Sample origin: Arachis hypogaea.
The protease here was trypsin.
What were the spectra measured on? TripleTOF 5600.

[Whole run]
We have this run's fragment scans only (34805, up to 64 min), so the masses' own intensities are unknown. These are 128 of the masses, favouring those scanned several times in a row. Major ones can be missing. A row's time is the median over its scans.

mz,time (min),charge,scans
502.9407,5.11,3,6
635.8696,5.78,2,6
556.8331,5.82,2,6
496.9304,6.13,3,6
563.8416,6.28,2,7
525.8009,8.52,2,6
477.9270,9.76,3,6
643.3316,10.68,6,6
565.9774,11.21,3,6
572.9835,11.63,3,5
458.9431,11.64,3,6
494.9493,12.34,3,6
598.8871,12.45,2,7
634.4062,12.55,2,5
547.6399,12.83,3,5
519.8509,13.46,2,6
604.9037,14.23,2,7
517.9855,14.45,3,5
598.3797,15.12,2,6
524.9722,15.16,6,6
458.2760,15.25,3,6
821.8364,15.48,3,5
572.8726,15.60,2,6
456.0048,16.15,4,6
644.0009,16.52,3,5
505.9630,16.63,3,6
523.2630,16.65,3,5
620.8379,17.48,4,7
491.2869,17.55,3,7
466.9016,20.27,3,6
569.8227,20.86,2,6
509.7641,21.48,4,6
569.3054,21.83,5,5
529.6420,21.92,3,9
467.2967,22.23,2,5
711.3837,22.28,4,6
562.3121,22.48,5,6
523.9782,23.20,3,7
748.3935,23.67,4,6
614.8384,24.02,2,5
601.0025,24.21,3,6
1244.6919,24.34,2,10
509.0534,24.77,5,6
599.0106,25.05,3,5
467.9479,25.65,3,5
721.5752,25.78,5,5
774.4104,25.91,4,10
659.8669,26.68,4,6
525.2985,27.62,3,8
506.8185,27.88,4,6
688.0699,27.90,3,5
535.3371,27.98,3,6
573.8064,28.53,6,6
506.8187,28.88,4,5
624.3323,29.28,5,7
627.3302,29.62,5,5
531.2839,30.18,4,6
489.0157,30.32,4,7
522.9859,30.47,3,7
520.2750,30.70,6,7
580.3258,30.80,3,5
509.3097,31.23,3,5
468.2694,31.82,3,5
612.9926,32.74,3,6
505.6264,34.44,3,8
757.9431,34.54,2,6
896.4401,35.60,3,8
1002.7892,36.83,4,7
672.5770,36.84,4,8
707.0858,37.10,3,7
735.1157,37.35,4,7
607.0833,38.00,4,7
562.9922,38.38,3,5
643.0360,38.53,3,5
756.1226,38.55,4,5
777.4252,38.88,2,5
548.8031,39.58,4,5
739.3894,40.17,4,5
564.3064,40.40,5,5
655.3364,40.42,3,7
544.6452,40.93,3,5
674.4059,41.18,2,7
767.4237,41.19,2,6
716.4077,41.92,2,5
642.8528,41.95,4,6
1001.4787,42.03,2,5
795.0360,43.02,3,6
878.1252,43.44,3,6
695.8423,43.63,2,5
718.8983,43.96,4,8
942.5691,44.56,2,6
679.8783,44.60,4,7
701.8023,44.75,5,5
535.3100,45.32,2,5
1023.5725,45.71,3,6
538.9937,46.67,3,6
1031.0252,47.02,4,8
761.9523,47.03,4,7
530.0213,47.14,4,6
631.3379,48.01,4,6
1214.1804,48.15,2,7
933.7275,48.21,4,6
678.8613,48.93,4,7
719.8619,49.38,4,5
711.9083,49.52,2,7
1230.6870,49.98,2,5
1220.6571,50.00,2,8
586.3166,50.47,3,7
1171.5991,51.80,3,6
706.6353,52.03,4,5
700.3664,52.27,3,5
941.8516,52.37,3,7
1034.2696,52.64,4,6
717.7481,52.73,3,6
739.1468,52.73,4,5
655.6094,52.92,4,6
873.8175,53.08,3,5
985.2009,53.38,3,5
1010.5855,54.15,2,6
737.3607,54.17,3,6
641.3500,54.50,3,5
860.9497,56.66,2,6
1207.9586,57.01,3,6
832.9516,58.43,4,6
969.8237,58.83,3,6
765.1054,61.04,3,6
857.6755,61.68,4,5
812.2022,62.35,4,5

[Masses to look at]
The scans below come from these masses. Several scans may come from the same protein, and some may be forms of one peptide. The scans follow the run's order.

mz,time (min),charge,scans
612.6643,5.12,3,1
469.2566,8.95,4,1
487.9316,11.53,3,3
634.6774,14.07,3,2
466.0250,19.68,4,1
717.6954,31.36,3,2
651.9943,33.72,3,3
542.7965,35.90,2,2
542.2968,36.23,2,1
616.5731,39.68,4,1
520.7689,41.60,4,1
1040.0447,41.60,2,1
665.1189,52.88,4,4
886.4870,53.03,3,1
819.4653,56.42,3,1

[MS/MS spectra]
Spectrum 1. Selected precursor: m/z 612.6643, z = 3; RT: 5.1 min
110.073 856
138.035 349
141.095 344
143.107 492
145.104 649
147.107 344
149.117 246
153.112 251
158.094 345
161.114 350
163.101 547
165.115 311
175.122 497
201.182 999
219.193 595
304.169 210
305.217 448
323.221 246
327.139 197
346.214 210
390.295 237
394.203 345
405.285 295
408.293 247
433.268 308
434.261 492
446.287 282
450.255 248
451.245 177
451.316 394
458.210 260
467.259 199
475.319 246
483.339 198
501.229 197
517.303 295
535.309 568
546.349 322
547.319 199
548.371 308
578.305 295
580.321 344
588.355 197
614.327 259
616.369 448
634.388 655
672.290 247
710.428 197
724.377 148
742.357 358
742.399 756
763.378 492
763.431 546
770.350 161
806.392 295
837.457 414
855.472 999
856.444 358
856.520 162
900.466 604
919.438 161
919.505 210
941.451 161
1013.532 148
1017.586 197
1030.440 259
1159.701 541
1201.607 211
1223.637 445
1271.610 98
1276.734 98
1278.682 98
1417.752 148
Top candidate: [iTRAQ8plex]-ETVEHVSDSPK[iTRAQ8plex]
Certainty: moderate, 80%
Fragment matches: 110.073 Imm-H, 434.261 b1, 451.316 y1, 535.309 b2, 548.371 y2, 616.369 b3-H2O, 837.457 y5, 900.466 b5, 919.505 y6-NH3, 1201.607 b8

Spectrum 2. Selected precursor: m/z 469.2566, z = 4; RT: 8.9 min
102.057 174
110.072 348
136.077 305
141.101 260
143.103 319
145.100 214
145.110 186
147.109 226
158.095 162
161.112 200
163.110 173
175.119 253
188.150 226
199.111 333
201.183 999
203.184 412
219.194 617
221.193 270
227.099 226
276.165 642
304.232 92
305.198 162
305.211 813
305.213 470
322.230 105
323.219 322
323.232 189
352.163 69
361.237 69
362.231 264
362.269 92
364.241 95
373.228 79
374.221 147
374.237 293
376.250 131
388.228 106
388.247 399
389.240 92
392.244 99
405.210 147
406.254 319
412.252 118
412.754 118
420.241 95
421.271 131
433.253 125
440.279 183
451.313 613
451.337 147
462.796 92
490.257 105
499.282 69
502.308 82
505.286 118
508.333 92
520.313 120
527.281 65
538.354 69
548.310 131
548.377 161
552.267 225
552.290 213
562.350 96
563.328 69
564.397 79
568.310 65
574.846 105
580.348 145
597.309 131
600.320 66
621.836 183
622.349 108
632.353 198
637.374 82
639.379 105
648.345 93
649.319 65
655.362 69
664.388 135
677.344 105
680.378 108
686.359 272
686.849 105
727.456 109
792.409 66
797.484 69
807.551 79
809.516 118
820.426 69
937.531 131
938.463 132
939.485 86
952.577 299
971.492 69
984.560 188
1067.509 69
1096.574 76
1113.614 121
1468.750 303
Top candidate: [iTRAQ8plex]-TPEEEK[iTRAQ8plex]FETR
Certainty: very strong, 99%
Fragment matches: 158.095 y1-NH3, 175.119 y1, 276.165 y2, 305.211 whole tag, 405.210 y3, 406.254 b1, 490.257 y9³⁺, 548.310 y6-H2O²⁺, 552.267 y4, 621.836 y7²⁺, 632.353 b3, 677.344 y8-H2O²⁺, 686.359 y8²⁺, 984.560 y5, 1096.574 y6-NH3, 1113.614 y6, 1468.750 y9

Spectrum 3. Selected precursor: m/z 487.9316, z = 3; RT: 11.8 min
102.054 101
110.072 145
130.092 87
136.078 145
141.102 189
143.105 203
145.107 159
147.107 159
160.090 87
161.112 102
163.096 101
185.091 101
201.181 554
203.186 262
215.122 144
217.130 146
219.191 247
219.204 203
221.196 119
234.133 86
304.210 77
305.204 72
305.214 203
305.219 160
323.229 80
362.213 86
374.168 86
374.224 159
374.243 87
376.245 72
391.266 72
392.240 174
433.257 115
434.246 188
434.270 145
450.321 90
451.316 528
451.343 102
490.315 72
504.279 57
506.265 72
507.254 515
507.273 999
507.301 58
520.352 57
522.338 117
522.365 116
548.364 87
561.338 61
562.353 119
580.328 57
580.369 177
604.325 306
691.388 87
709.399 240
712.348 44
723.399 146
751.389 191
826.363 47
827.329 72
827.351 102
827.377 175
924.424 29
Top candidate: [iTRAQ8plex]-SDPFEEK[iTRAQ8plex] isolated at M+2
Certainty: very strong, 99%
Fragment matches: 102.054 Imm-E, 305.214 whole tag, 374.168 internal-PFE, 392.240 b1, 451.316 y1, 507.273 b2, 562.353 y2-H2O, 580.369 y2, 604.325 b3, 691.388 y3-H2O, 709.399 y3, 723.399 a4, 751.389 b4

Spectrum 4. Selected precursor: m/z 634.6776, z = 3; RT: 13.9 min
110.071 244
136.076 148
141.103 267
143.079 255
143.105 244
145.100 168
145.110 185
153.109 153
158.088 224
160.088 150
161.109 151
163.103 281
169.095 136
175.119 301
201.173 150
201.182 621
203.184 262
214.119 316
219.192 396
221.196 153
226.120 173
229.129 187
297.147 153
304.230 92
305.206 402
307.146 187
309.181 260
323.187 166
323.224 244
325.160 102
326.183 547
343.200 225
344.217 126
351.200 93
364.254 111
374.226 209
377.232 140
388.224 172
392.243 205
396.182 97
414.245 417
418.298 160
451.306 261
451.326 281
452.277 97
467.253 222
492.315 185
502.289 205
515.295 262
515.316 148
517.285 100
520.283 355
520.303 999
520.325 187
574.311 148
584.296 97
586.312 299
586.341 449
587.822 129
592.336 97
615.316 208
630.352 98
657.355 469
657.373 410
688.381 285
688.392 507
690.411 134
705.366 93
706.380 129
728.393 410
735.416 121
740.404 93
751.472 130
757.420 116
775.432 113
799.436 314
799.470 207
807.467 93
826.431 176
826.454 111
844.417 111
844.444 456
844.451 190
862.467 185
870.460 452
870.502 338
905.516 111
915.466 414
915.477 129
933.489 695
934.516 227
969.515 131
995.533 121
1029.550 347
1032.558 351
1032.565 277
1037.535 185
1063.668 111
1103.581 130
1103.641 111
Top candidate: [iTRAQ8plex]-SQPASSAVAAAAATAPAR
Certainty: very strong, 99%
Fragment matches: 175.119 y1, 214.119 internal-AAA, 229.129 y2-NH3, 326.183 y3-NH3, 364.254 a1, 392.243 b1, 414.245 y4, 492.315 a2, 502.289 b2-H2O, 515.295 y5, 520.303 b2, 586.341 y6, 657.373 y7, 688.392 b4, 728.393 y8, 757.420 b5-H2O, 775.432 b5, 799.436 y9, 844.444 b6-H2O, 862.467 b6, 915.477 b7-H2O, 933.489 b7, 1032.565 b8, 1103.581 b9

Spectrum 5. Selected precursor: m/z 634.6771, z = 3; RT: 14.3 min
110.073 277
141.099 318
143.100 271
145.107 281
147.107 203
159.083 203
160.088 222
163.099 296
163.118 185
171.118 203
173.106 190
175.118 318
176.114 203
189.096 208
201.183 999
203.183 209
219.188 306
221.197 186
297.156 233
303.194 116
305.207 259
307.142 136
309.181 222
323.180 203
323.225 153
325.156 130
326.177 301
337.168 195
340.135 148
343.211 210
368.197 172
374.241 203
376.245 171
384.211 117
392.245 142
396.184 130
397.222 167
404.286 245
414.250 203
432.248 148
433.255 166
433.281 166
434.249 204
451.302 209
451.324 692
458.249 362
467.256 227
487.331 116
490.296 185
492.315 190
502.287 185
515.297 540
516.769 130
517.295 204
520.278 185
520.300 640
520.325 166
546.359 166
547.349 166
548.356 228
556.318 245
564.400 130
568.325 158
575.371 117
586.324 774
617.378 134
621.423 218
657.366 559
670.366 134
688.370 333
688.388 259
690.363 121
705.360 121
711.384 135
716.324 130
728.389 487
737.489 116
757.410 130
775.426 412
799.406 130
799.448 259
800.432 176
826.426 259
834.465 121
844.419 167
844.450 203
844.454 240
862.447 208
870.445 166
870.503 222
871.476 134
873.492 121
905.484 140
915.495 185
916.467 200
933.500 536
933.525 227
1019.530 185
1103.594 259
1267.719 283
The same precursor as scan 4 and at about the same time. The peaks in common include scan 4's b6, b7, b9, y1, y4, y5, y7 and y9.
Top candidate: [iTRAQ8plex]-SQPASSAVAAAAATAPAR
Certainty: very strong, 99%
Fragment matches: 175.118 y1, 297.156 internal-QPA, 326.177 y3-NH3, 343.211 y3, 392.245 b1, 397.222 y4-NH3, 414.250 y4, 492.315 a2, 502.287 b2-H2O, 515.297 y5, 520.300 b2, 568.325 y6-H2O, 586.324 y6, 657.366 y7, 688.388 b4, 711.384 y8-NH3, 757.410 b5-H2O, 775.426 b5, 799.448 y9, 834.465 a6, 844.450 b6-H2O, 862.447 b6, 915.495 b7-H2O, 916.467 b7-NH3, 933.500 b7, 1103.594 b9

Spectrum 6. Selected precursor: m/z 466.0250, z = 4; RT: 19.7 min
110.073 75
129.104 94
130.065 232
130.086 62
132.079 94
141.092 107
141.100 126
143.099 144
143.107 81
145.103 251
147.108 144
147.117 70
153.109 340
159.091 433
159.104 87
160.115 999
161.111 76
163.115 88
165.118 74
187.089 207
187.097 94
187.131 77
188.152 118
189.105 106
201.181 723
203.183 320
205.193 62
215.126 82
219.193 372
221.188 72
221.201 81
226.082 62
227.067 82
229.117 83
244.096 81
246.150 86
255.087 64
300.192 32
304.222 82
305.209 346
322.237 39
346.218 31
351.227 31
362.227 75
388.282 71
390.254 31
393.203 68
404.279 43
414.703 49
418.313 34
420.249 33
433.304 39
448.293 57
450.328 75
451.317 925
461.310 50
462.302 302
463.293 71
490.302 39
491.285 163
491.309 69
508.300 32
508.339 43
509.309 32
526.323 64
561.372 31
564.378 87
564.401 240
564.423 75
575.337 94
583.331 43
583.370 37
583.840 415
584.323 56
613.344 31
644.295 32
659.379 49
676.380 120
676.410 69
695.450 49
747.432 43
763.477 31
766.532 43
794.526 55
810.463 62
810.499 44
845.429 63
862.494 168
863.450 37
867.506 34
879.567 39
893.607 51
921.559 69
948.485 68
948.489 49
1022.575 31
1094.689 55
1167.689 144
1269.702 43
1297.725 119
Top candidate: [iTRAQ8plex]-WK[iTRAQ8plex]QDMLK[iTRAQ8plex]
Certainty: very strong, 99%
Fragment matches: 159.091 Imm-W, 433.304 y1-H2O, 451.317 y1, 462.302 b2²⁺, 463.293 a1, 491.285 b1, 526.323 b3²⁺, 564.401 y2, 575.337 b4-NH3²⁺, 583.840 b4²⁺, 695.450 y3, 810.463 y4, 1297.725 b5

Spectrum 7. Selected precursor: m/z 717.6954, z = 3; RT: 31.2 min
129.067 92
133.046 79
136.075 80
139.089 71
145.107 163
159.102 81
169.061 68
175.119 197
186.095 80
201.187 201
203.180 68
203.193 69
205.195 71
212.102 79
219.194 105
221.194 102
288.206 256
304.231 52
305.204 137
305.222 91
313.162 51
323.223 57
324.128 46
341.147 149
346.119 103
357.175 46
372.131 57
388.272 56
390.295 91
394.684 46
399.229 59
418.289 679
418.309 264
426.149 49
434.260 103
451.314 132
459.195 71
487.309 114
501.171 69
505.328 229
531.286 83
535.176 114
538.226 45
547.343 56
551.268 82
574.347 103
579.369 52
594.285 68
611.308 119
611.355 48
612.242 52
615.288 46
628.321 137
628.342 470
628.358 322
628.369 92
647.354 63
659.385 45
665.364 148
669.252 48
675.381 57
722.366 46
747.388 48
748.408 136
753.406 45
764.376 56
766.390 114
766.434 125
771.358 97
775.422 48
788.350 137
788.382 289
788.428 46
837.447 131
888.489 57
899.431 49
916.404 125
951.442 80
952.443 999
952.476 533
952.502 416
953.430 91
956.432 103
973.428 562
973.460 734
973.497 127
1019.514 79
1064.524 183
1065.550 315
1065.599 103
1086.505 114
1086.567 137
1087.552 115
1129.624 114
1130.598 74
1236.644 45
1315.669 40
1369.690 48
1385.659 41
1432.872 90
Top candidate: [iTRAQ8plex]-ISC[Carbamidomethyl]TADIIGQC[Carbamidomethyl]PNELR
Certainty: very strong, 99%
Fragment matches: 175.119 y1, 288.206 y2, 341.147 internal-PNE, 346.119 internal-GQC[Carbamidomethyl], 357.175 internal-NEL, 372.131 internal-C[Carbamidomethyl]PN, 390.295 a1, 394.684 y6²⁺, 399.229 y3-H2O, 418.289 b1, 487.309 b2-H2O, 505.328 b2, 531.286 y4, 611.308 y5-NH3, 628.342 y5, 647.354 b3-H2O, 665.364 b3, 748.408 b4-H2O, 771.358 y6-NH3, 788.382 y6, 837.447 b5, 952.476 b6, 956.432 y8-NH3, 973.460 y8, 1065.550 b7, 1385.659 y12

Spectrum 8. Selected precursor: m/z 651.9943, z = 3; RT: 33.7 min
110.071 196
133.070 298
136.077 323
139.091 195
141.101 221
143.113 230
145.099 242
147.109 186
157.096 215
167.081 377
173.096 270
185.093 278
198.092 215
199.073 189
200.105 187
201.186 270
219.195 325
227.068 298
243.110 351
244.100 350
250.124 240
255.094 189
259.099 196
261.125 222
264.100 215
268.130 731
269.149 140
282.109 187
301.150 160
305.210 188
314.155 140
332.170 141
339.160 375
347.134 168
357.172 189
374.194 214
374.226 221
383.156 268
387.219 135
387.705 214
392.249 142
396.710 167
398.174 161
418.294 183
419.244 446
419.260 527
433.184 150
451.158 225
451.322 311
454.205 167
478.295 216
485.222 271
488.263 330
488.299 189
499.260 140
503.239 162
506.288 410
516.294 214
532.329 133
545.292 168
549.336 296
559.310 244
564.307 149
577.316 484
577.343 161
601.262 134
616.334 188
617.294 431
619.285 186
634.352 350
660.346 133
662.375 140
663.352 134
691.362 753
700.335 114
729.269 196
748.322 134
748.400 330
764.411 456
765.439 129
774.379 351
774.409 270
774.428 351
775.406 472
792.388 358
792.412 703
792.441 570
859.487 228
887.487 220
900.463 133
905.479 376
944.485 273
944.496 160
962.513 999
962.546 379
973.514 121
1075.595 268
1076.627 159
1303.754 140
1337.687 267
Top candidate: not identified

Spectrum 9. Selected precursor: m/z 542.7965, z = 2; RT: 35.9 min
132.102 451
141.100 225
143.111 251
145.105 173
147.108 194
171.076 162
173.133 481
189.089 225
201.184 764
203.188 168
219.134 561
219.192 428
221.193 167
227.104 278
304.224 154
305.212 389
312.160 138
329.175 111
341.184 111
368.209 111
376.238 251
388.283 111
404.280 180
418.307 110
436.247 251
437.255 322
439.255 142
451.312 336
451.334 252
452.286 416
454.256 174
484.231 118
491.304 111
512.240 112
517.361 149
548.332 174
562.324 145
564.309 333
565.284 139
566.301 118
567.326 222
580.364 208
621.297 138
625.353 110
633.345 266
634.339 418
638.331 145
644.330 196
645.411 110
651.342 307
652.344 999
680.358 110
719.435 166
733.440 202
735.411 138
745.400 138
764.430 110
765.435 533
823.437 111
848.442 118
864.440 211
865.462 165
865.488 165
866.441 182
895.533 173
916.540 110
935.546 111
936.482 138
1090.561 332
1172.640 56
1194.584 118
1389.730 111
Top candidate: [iTRAQ8plex]-MQSLTSL isolated at M+1
Certainty: very strong, 99%
Fragment matches: 132.102 y1, 219.134 y2, 305.212 whole tag, 436.247 b1, 564.309 b2, 633.345 b3-H2O, 651.342 b3, 652.344 b3 M+1, 764.430 b4, 765.435 b4 M+1, 848.442 b5-NH3, 865.488 b5

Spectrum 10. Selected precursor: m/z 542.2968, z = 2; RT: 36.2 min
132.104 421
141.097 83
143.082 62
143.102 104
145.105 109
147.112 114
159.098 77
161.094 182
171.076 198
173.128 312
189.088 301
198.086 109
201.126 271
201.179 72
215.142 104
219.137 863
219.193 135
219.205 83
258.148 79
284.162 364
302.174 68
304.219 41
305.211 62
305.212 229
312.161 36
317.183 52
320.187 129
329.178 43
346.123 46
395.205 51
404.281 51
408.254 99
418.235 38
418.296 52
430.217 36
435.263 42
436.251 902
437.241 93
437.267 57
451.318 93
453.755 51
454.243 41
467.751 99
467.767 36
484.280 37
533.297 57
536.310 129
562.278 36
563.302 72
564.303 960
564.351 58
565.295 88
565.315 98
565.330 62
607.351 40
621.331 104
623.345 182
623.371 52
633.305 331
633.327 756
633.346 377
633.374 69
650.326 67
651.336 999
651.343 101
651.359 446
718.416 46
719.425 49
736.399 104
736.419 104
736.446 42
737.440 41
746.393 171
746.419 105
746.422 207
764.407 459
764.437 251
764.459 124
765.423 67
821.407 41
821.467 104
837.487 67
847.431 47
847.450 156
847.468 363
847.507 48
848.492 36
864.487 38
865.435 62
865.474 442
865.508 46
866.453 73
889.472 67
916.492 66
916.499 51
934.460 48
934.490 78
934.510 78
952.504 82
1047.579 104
Top candidate: [iTRAQ8plex]-MQSLTSL
Certainty: very strong, 98%
Fragment matches: 132.104 y1, 171.076 internal-TS-H2O, 189.088 internal-TS, 201.126 y2-H2O, 219.137 y2, 302.174 y3-H2O, 305.212 whole tag, 320.187 y3, 408.254 a1, 436.251 b1, 533.297 precursor-H2O²⁺, 536.310 a2, 564.303 b2, 623.345 a3, 633.327 b3-H2O, 651.343 b3, 746.419 b4-H2O, 764.437 b4, 847.468 b5-H2O, 865.474 b5, 934.490 b6-H2O, 952.504 b6

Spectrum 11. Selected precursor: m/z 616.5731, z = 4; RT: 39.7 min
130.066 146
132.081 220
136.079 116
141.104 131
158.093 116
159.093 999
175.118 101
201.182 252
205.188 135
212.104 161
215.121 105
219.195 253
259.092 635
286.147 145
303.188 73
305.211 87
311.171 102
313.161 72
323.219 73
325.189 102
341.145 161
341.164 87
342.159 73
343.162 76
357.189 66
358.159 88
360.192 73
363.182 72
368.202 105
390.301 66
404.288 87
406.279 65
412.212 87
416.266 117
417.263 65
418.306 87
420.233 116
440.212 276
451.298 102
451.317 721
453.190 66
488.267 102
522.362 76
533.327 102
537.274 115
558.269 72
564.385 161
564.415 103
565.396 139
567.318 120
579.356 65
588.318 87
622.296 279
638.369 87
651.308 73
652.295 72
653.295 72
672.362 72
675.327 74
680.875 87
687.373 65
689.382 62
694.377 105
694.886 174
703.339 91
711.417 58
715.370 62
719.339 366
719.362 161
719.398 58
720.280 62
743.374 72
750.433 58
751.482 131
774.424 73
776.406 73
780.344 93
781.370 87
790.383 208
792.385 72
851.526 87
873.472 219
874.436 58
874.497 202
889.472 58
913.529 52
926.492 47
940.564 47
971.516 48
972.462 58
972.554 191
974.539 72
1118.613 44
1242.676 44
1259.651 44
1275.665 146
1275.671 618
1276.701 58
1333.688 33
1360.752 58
Top candidate: [iTRAQ8plex]-LDRGQTWNLWVAPGTTMGR
Certainty: weak, 50%
Other candidates: [iTRAQ8plex]-LDRGQTWNIWVAPGTTMGR, weak, 50%
I/L variants: identical fragment masses.
Fragment matches under the best match: 158.093 y1-NH3, 159.093 Imm-W, 175.118 y1, 305.211 whole tag, 325.189 internal-VAPG, 357.189 internal-WVA, 363.182 y3, 390.301 a1, 533.327 b2, 622.296 y6, 694.886 b9²⁺, 719.339 y7, 790.383 y8, 874.497 b5, 889.472 y9, 1275.671 b8

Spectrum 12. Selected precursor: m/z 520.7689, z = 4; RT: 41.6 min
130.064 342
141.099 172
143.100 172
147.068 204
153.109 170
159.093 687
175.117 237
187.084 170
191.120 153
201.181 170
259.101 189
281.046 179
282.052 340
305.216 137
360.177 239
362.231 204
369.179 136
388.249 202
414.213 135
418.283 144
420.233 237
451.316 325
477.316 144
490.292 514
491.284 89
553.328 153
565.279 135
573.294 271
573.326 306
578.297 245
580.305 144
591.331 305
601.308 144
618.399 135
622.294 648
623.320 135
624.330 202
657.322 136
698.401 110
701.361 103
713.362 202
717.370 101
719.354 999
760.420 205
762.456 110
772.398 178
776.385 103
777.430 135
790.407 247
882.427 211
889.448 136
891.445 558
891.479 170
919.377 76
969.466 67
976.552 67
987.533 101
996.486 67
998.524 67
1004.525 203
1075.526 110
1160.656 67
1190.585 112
Top candidate: [iTRAQ8plex]-GQTWNLWVAPGTTMGR isolated at M+1
Certainty: weak, 50%
Other candidates: [iTRAQ8plex]-GQTWNIWVAPGTTMGR isolated at M+1, weak, 50%
I/L variants: identical fragment masses.
Fragment matches under the best match: 159.093 Imm-W, 175.117 y1, 360.177 y7²⁺, 362.231 b1, 414.213 internal-WNL, 490.292 b2, 565.279 y5, 573.326 b3-H2O, 591.331 b3, 622.294 y6, 719.354 y7, 777.430 b4, 889.448 y9, 891.479 b5, 976.552 a6, 987.533 b6-NH3, 1004.525 b6, 1075.526 y10

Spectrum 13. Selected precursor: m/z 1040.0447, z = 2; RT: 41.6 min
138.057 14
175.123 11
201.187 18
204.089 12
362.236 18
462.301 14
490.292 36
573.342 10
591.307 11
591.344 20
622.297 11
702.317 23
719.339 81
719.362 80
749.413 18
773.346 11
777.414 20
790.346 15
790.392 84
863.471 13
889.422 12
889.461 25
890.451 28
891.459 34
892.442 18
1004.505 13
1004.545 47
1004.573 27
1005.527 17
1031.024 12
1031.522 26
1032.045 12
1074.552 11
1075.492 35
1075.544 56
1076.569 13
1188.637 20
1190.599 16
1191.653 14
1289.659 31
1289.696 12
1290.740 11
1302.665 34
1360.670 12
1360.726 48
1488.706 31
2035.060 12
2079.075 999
Top candidate: [iTRAQ8plex]-GQTWNLWVAPGTTMGR
Certainty: weak, 50%
Other candidates: [iTRAQ8plex]-GQTWNIWVAPGTTMGR, weak, 50%
I/L variants: identical fragment masses.
Fragment matches under the best match: 362.236 b1, 462.301 a2, 490.292 b2, 591.344 b3, 622.297 y6, 702.317 y7-NH3, 719.362 y7, 777.414 b4, 790.392 y8, 863.471 a5, 889.461 y9, 891.459 b5, 1004.545 b6, 1031.024 precursor-H2O²⁺, 1031.522 precursor-NH3²⁺, 1075.544 y10, 1188.637 y11, 1289.696 b8, 1302.665 y12, 1360.726 b9, 2079.075 precursor

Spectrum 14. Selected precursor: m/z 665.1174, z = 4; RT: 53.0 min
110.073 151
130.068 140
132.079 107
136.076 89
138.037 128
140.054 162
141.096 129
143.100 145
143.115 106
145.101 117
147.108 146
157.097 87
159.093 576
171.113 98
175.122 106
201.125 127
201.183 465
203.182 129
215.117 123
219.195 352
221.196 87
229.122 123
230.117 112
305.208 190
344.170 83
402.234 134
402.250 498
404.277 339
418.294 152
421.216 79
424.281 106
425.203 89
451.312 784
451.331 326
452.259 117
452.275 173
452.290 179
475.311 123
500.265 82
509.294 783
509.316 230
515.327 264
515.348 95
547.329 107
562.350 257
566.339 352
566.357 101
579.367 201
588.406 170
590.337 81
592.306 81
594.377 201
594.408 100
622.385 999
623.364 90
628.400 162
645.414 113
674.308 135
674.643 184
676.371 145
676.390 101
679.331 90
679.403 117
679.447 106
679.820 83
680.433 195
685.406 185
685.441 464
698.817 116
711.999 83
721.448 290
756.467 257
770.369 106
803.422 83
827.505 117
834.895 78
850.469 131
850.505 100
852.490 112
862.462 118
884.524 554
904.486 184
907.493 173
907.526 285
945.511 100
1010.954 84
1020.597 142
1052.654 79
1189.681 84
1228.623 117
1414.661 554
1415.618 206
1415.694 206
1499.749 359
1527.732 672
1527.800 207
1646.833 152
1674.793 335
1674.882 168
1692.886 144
Top candidate: [iTRAQ8plex]-VALGC[Carbamidomethyl]GHDNEGLFVGAAGLLGLGR
Certainty: strong, 90%
Fragment matches: 110.073 Imm-H, 175.122 y1, 215.117 y2-NH3, 402.250 y4, 404.277 b1, 475.311 b2, 500.265 b7²⁺, 515.327 y5, 588.406 b3, 622.385 y13²⁺, 628.400 y6, 645.414 b4, 679.331 b10²⁺, 685.441 y7, 698.817 b11-H2O²⁺, 756.467 y8, 827.505 y9, 862.462 b6, 884.524 y10, 1228.623 b9, 1414.661 b11, 1499.749 a12, 1527.732 b12, 1674.793 b13
Another precursor seems to contribute: [iTRAQ8plex]-FGIVEGLM[Oxidation]TTVHSITATQK[iTRAQ8plex] (4+), giving 451.312 y1, 721.448 b4, 1020.597 b7, 1189.681 y8, 1692.886 b13

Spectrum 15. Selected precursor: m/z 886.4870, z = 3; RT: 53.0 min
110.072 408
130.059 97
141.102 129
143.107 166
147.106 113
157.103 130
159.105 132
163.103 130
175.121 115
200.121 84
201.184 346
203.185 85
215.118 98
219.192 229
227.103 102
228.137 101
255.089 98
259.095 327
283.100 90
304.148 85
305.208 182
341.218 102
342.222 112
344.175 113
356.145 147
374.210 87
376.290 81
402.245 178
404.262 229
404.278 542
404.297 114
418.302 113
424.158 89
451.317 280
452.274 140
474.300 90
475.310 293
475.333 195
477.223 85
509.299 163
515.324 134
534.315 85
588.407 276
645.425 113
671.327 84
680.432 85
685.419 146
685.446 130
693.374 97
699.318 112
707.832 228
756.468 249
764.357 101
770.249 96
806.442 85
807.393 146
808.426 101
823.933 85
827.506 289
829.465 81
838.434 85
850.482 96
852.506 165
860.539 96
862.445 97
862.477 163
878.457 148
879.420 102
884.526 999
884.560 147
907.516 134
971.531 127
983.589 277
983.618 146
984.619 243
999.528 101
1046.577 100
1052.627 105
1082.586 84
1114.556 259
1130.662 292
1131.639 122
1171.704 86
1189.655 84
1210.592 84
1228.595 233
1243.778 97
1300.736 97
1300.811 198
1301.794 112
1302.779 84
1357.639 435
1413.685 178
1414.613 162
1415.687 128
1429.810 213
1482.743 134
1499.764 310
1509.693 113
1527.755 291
Same neutral mass as scan 14, in a different charge state and at about the same time. Recurring here: that scan's b6, b12, y1, y4, y5, y8, y9 and y10.
Top candidate: [iTRAQ8plex]-VALGC[Carbamidomethyl]GHDNEGLFVGAAGLLGLGR
Certainty: strong, 90%
Fragment matches: 110.072 Imm-H, 175.121 y1, 215.118 y2-NH3, 305.208 whole tag, 341.218 internal-GLLG, 376.290 a1, 402.245 y4, 404.278 b1, 424.158 internal-GHDN, 475.310 b2, 515.324 y5, 588.407 b3, 645.425 b4, 685.419 y7, 699.318 b11-NH3²⁺, 707.832 b11²⁺, 756.468 y8, 827.506 y9, 862.477 b6, 884.526 y10, 971.531 a7, 983.589 y11, 999.528 b7, 1114.556 b8, 1130.662 y12, 1210.592 b9-H2O, 1228.595 b9, 1357.639 b10, 1429.810 y15, 1527.755 b12

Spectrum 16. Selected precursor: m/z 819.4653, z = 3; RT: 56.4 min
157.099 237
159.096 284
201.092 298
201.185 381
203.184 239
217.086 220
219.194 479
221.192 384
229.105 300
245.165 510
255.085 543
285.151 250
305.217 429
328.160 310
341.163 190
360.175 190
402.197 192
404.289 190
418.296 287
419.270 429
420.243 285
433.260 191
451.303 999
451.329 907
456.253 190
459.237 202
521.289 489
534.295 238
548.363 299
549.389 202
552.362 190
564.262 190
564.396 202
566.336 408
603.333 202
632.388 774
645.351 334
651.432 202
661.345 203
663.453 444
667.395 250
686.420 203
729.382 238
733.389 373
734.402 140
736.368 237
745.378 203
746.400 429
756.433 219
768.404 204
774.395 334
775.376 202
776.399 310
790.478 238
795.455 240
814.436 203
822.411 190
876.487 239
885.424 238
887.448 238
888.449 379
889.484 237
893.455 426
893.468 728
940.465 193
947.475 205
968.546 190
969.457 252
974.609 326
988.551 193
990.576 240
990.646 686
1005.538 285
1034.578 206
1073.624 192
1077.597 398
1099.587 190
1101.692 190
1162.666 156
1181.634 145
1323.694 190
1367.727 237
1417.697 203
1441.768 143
Top candidate: [iTRAQ8plex]-ESPQFIALFQPMVVLK[iTRAQ8plex] isolated at M+1
Certainty: very weak, 35%
Other candidates: [iTRAQ8plex]-ESPQFIALFQ[Deamidated]PMVVLK[iTRAQ8plex], very weak, 15%
Either deamidation, or the instrument picked a heavier isotope.
Fragment matches under the best match: 521.289 b2, 564.396 y2, 729.382 b4-NH3, 746.400 b4, 893.468 b5, 988.551 b6-H2O, 990.646 y6, 1077.597 b7

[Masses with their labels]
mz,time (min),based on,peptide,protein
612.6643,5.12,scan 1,[iTRAQ8plex]-ETVEHVSDSPK[iTRAQ8plex] (uncertain),"HP domain-containing protein (A0A445E0T2), if the peptide is right"
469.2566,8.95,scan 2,[iTRAQ8plex]-TPEEEK[iTRAQ8plex]FETR,HP domain-containing protein (A0A445E0T2)
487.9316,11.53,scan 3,[iTRAQ8plex]-SDPFEEK[iTRAQ8plex] isolated at M+2,Phospho-2-dehydro-3-deoxyheptonate aldolase (A0A444Y924)
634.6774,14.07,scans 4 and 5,[iTRAQ8plex]-SQPASSAVAAAAATAPAR,Phospho-2-dehydro-3-deoxyheptonate aldolase (A0A444Y924)
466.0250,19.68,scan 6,[iTRAQ8plex]-WK[iTRAQ8plex]QDMLK[iTRAQ8plex],HP domain-containing protein (A0A445E0T2)
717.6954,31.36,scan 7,[iTRAQ8plex]-ISC[Carbamidomethyl]TADIIGQC[Carbamidomethyl]PNELR,Thaumatin-like protein (A0A445D6U0)
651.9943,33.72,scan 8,unknown,-
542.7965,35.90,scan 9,[iTRAQ8plex]-MQSLTSL isolated at M+1,a variant or close relative of Phospho-2-dehydro-3-deoxyheptonate aldolase (A0A444Y924)
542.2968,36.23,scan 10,[iTRAQ8plex]-MQSLTSL,a variant or close relative of Phospho-2-dehydro-3-deoxyheptonate aldolase (A0A444Y924)
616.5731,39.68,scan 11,[iTRAQ8plex]-LDRGQTWNLWVAPGTTMGR (I or L uncertain),Thaumatin-like protein (A0A445D6U0)
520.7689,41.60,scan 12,[iTRAQ8plex]-GQTWNLWVAPGTTMGR isolated at M+1 (I or L uncertain),Thaumatin-like protein (A0A445D6U0)
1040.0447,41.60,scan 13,[iTRAQ8plex]-GQTWNLWVAPGTTMGR (I or L uncertain),Thaumatin-like protein (A0A445D6U0)
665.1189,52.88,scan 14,[iTRAQ8plex]-VALGC[Carbamidomethyl]GHDNEGLFVGAAGLLGLGR,Peptidase A1 domain-containing protein (A0A445C1N1)
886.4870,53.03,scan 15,[iTRAQ8plex]-VALGC[Carbamidomethyl]GHDNEGLFVGAAGLLGLGR,Peptidase A1 domain-containing protein (A0A445C1N1)
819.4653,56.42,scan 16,[iTRAQ8plex]-ESPQFIALFQPMVVLK[iTRAQ8plex] isolated at M+1 (only a guess),"HP domain-containing protein (A0A445E0T2), if the peptide is right"

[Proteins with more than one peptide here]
- Scans 2 and 6: 2 peptides of HP domain-containing protein (Ahy_A03g015563, A0A445E0T2). These scans cover residues 131-140 and 958-964 of its 970 residues. Scans 1 and 16 may belong here too.
- Scans 3, 4, 5, 9 and 10: 3 peptides of Phospho-2-dehydro-3-deoxyheptonate aldolase (Ahy_B07g086167, A0A444Y924) or of its close relatives.
- Scans 7, 11, 12 and 13: 3 peptides of Thaumatin-like protein (Ahy_A05g024607, A0A445D6U0). These scans cover residues 49-67 and 143-158 of its 243 residues.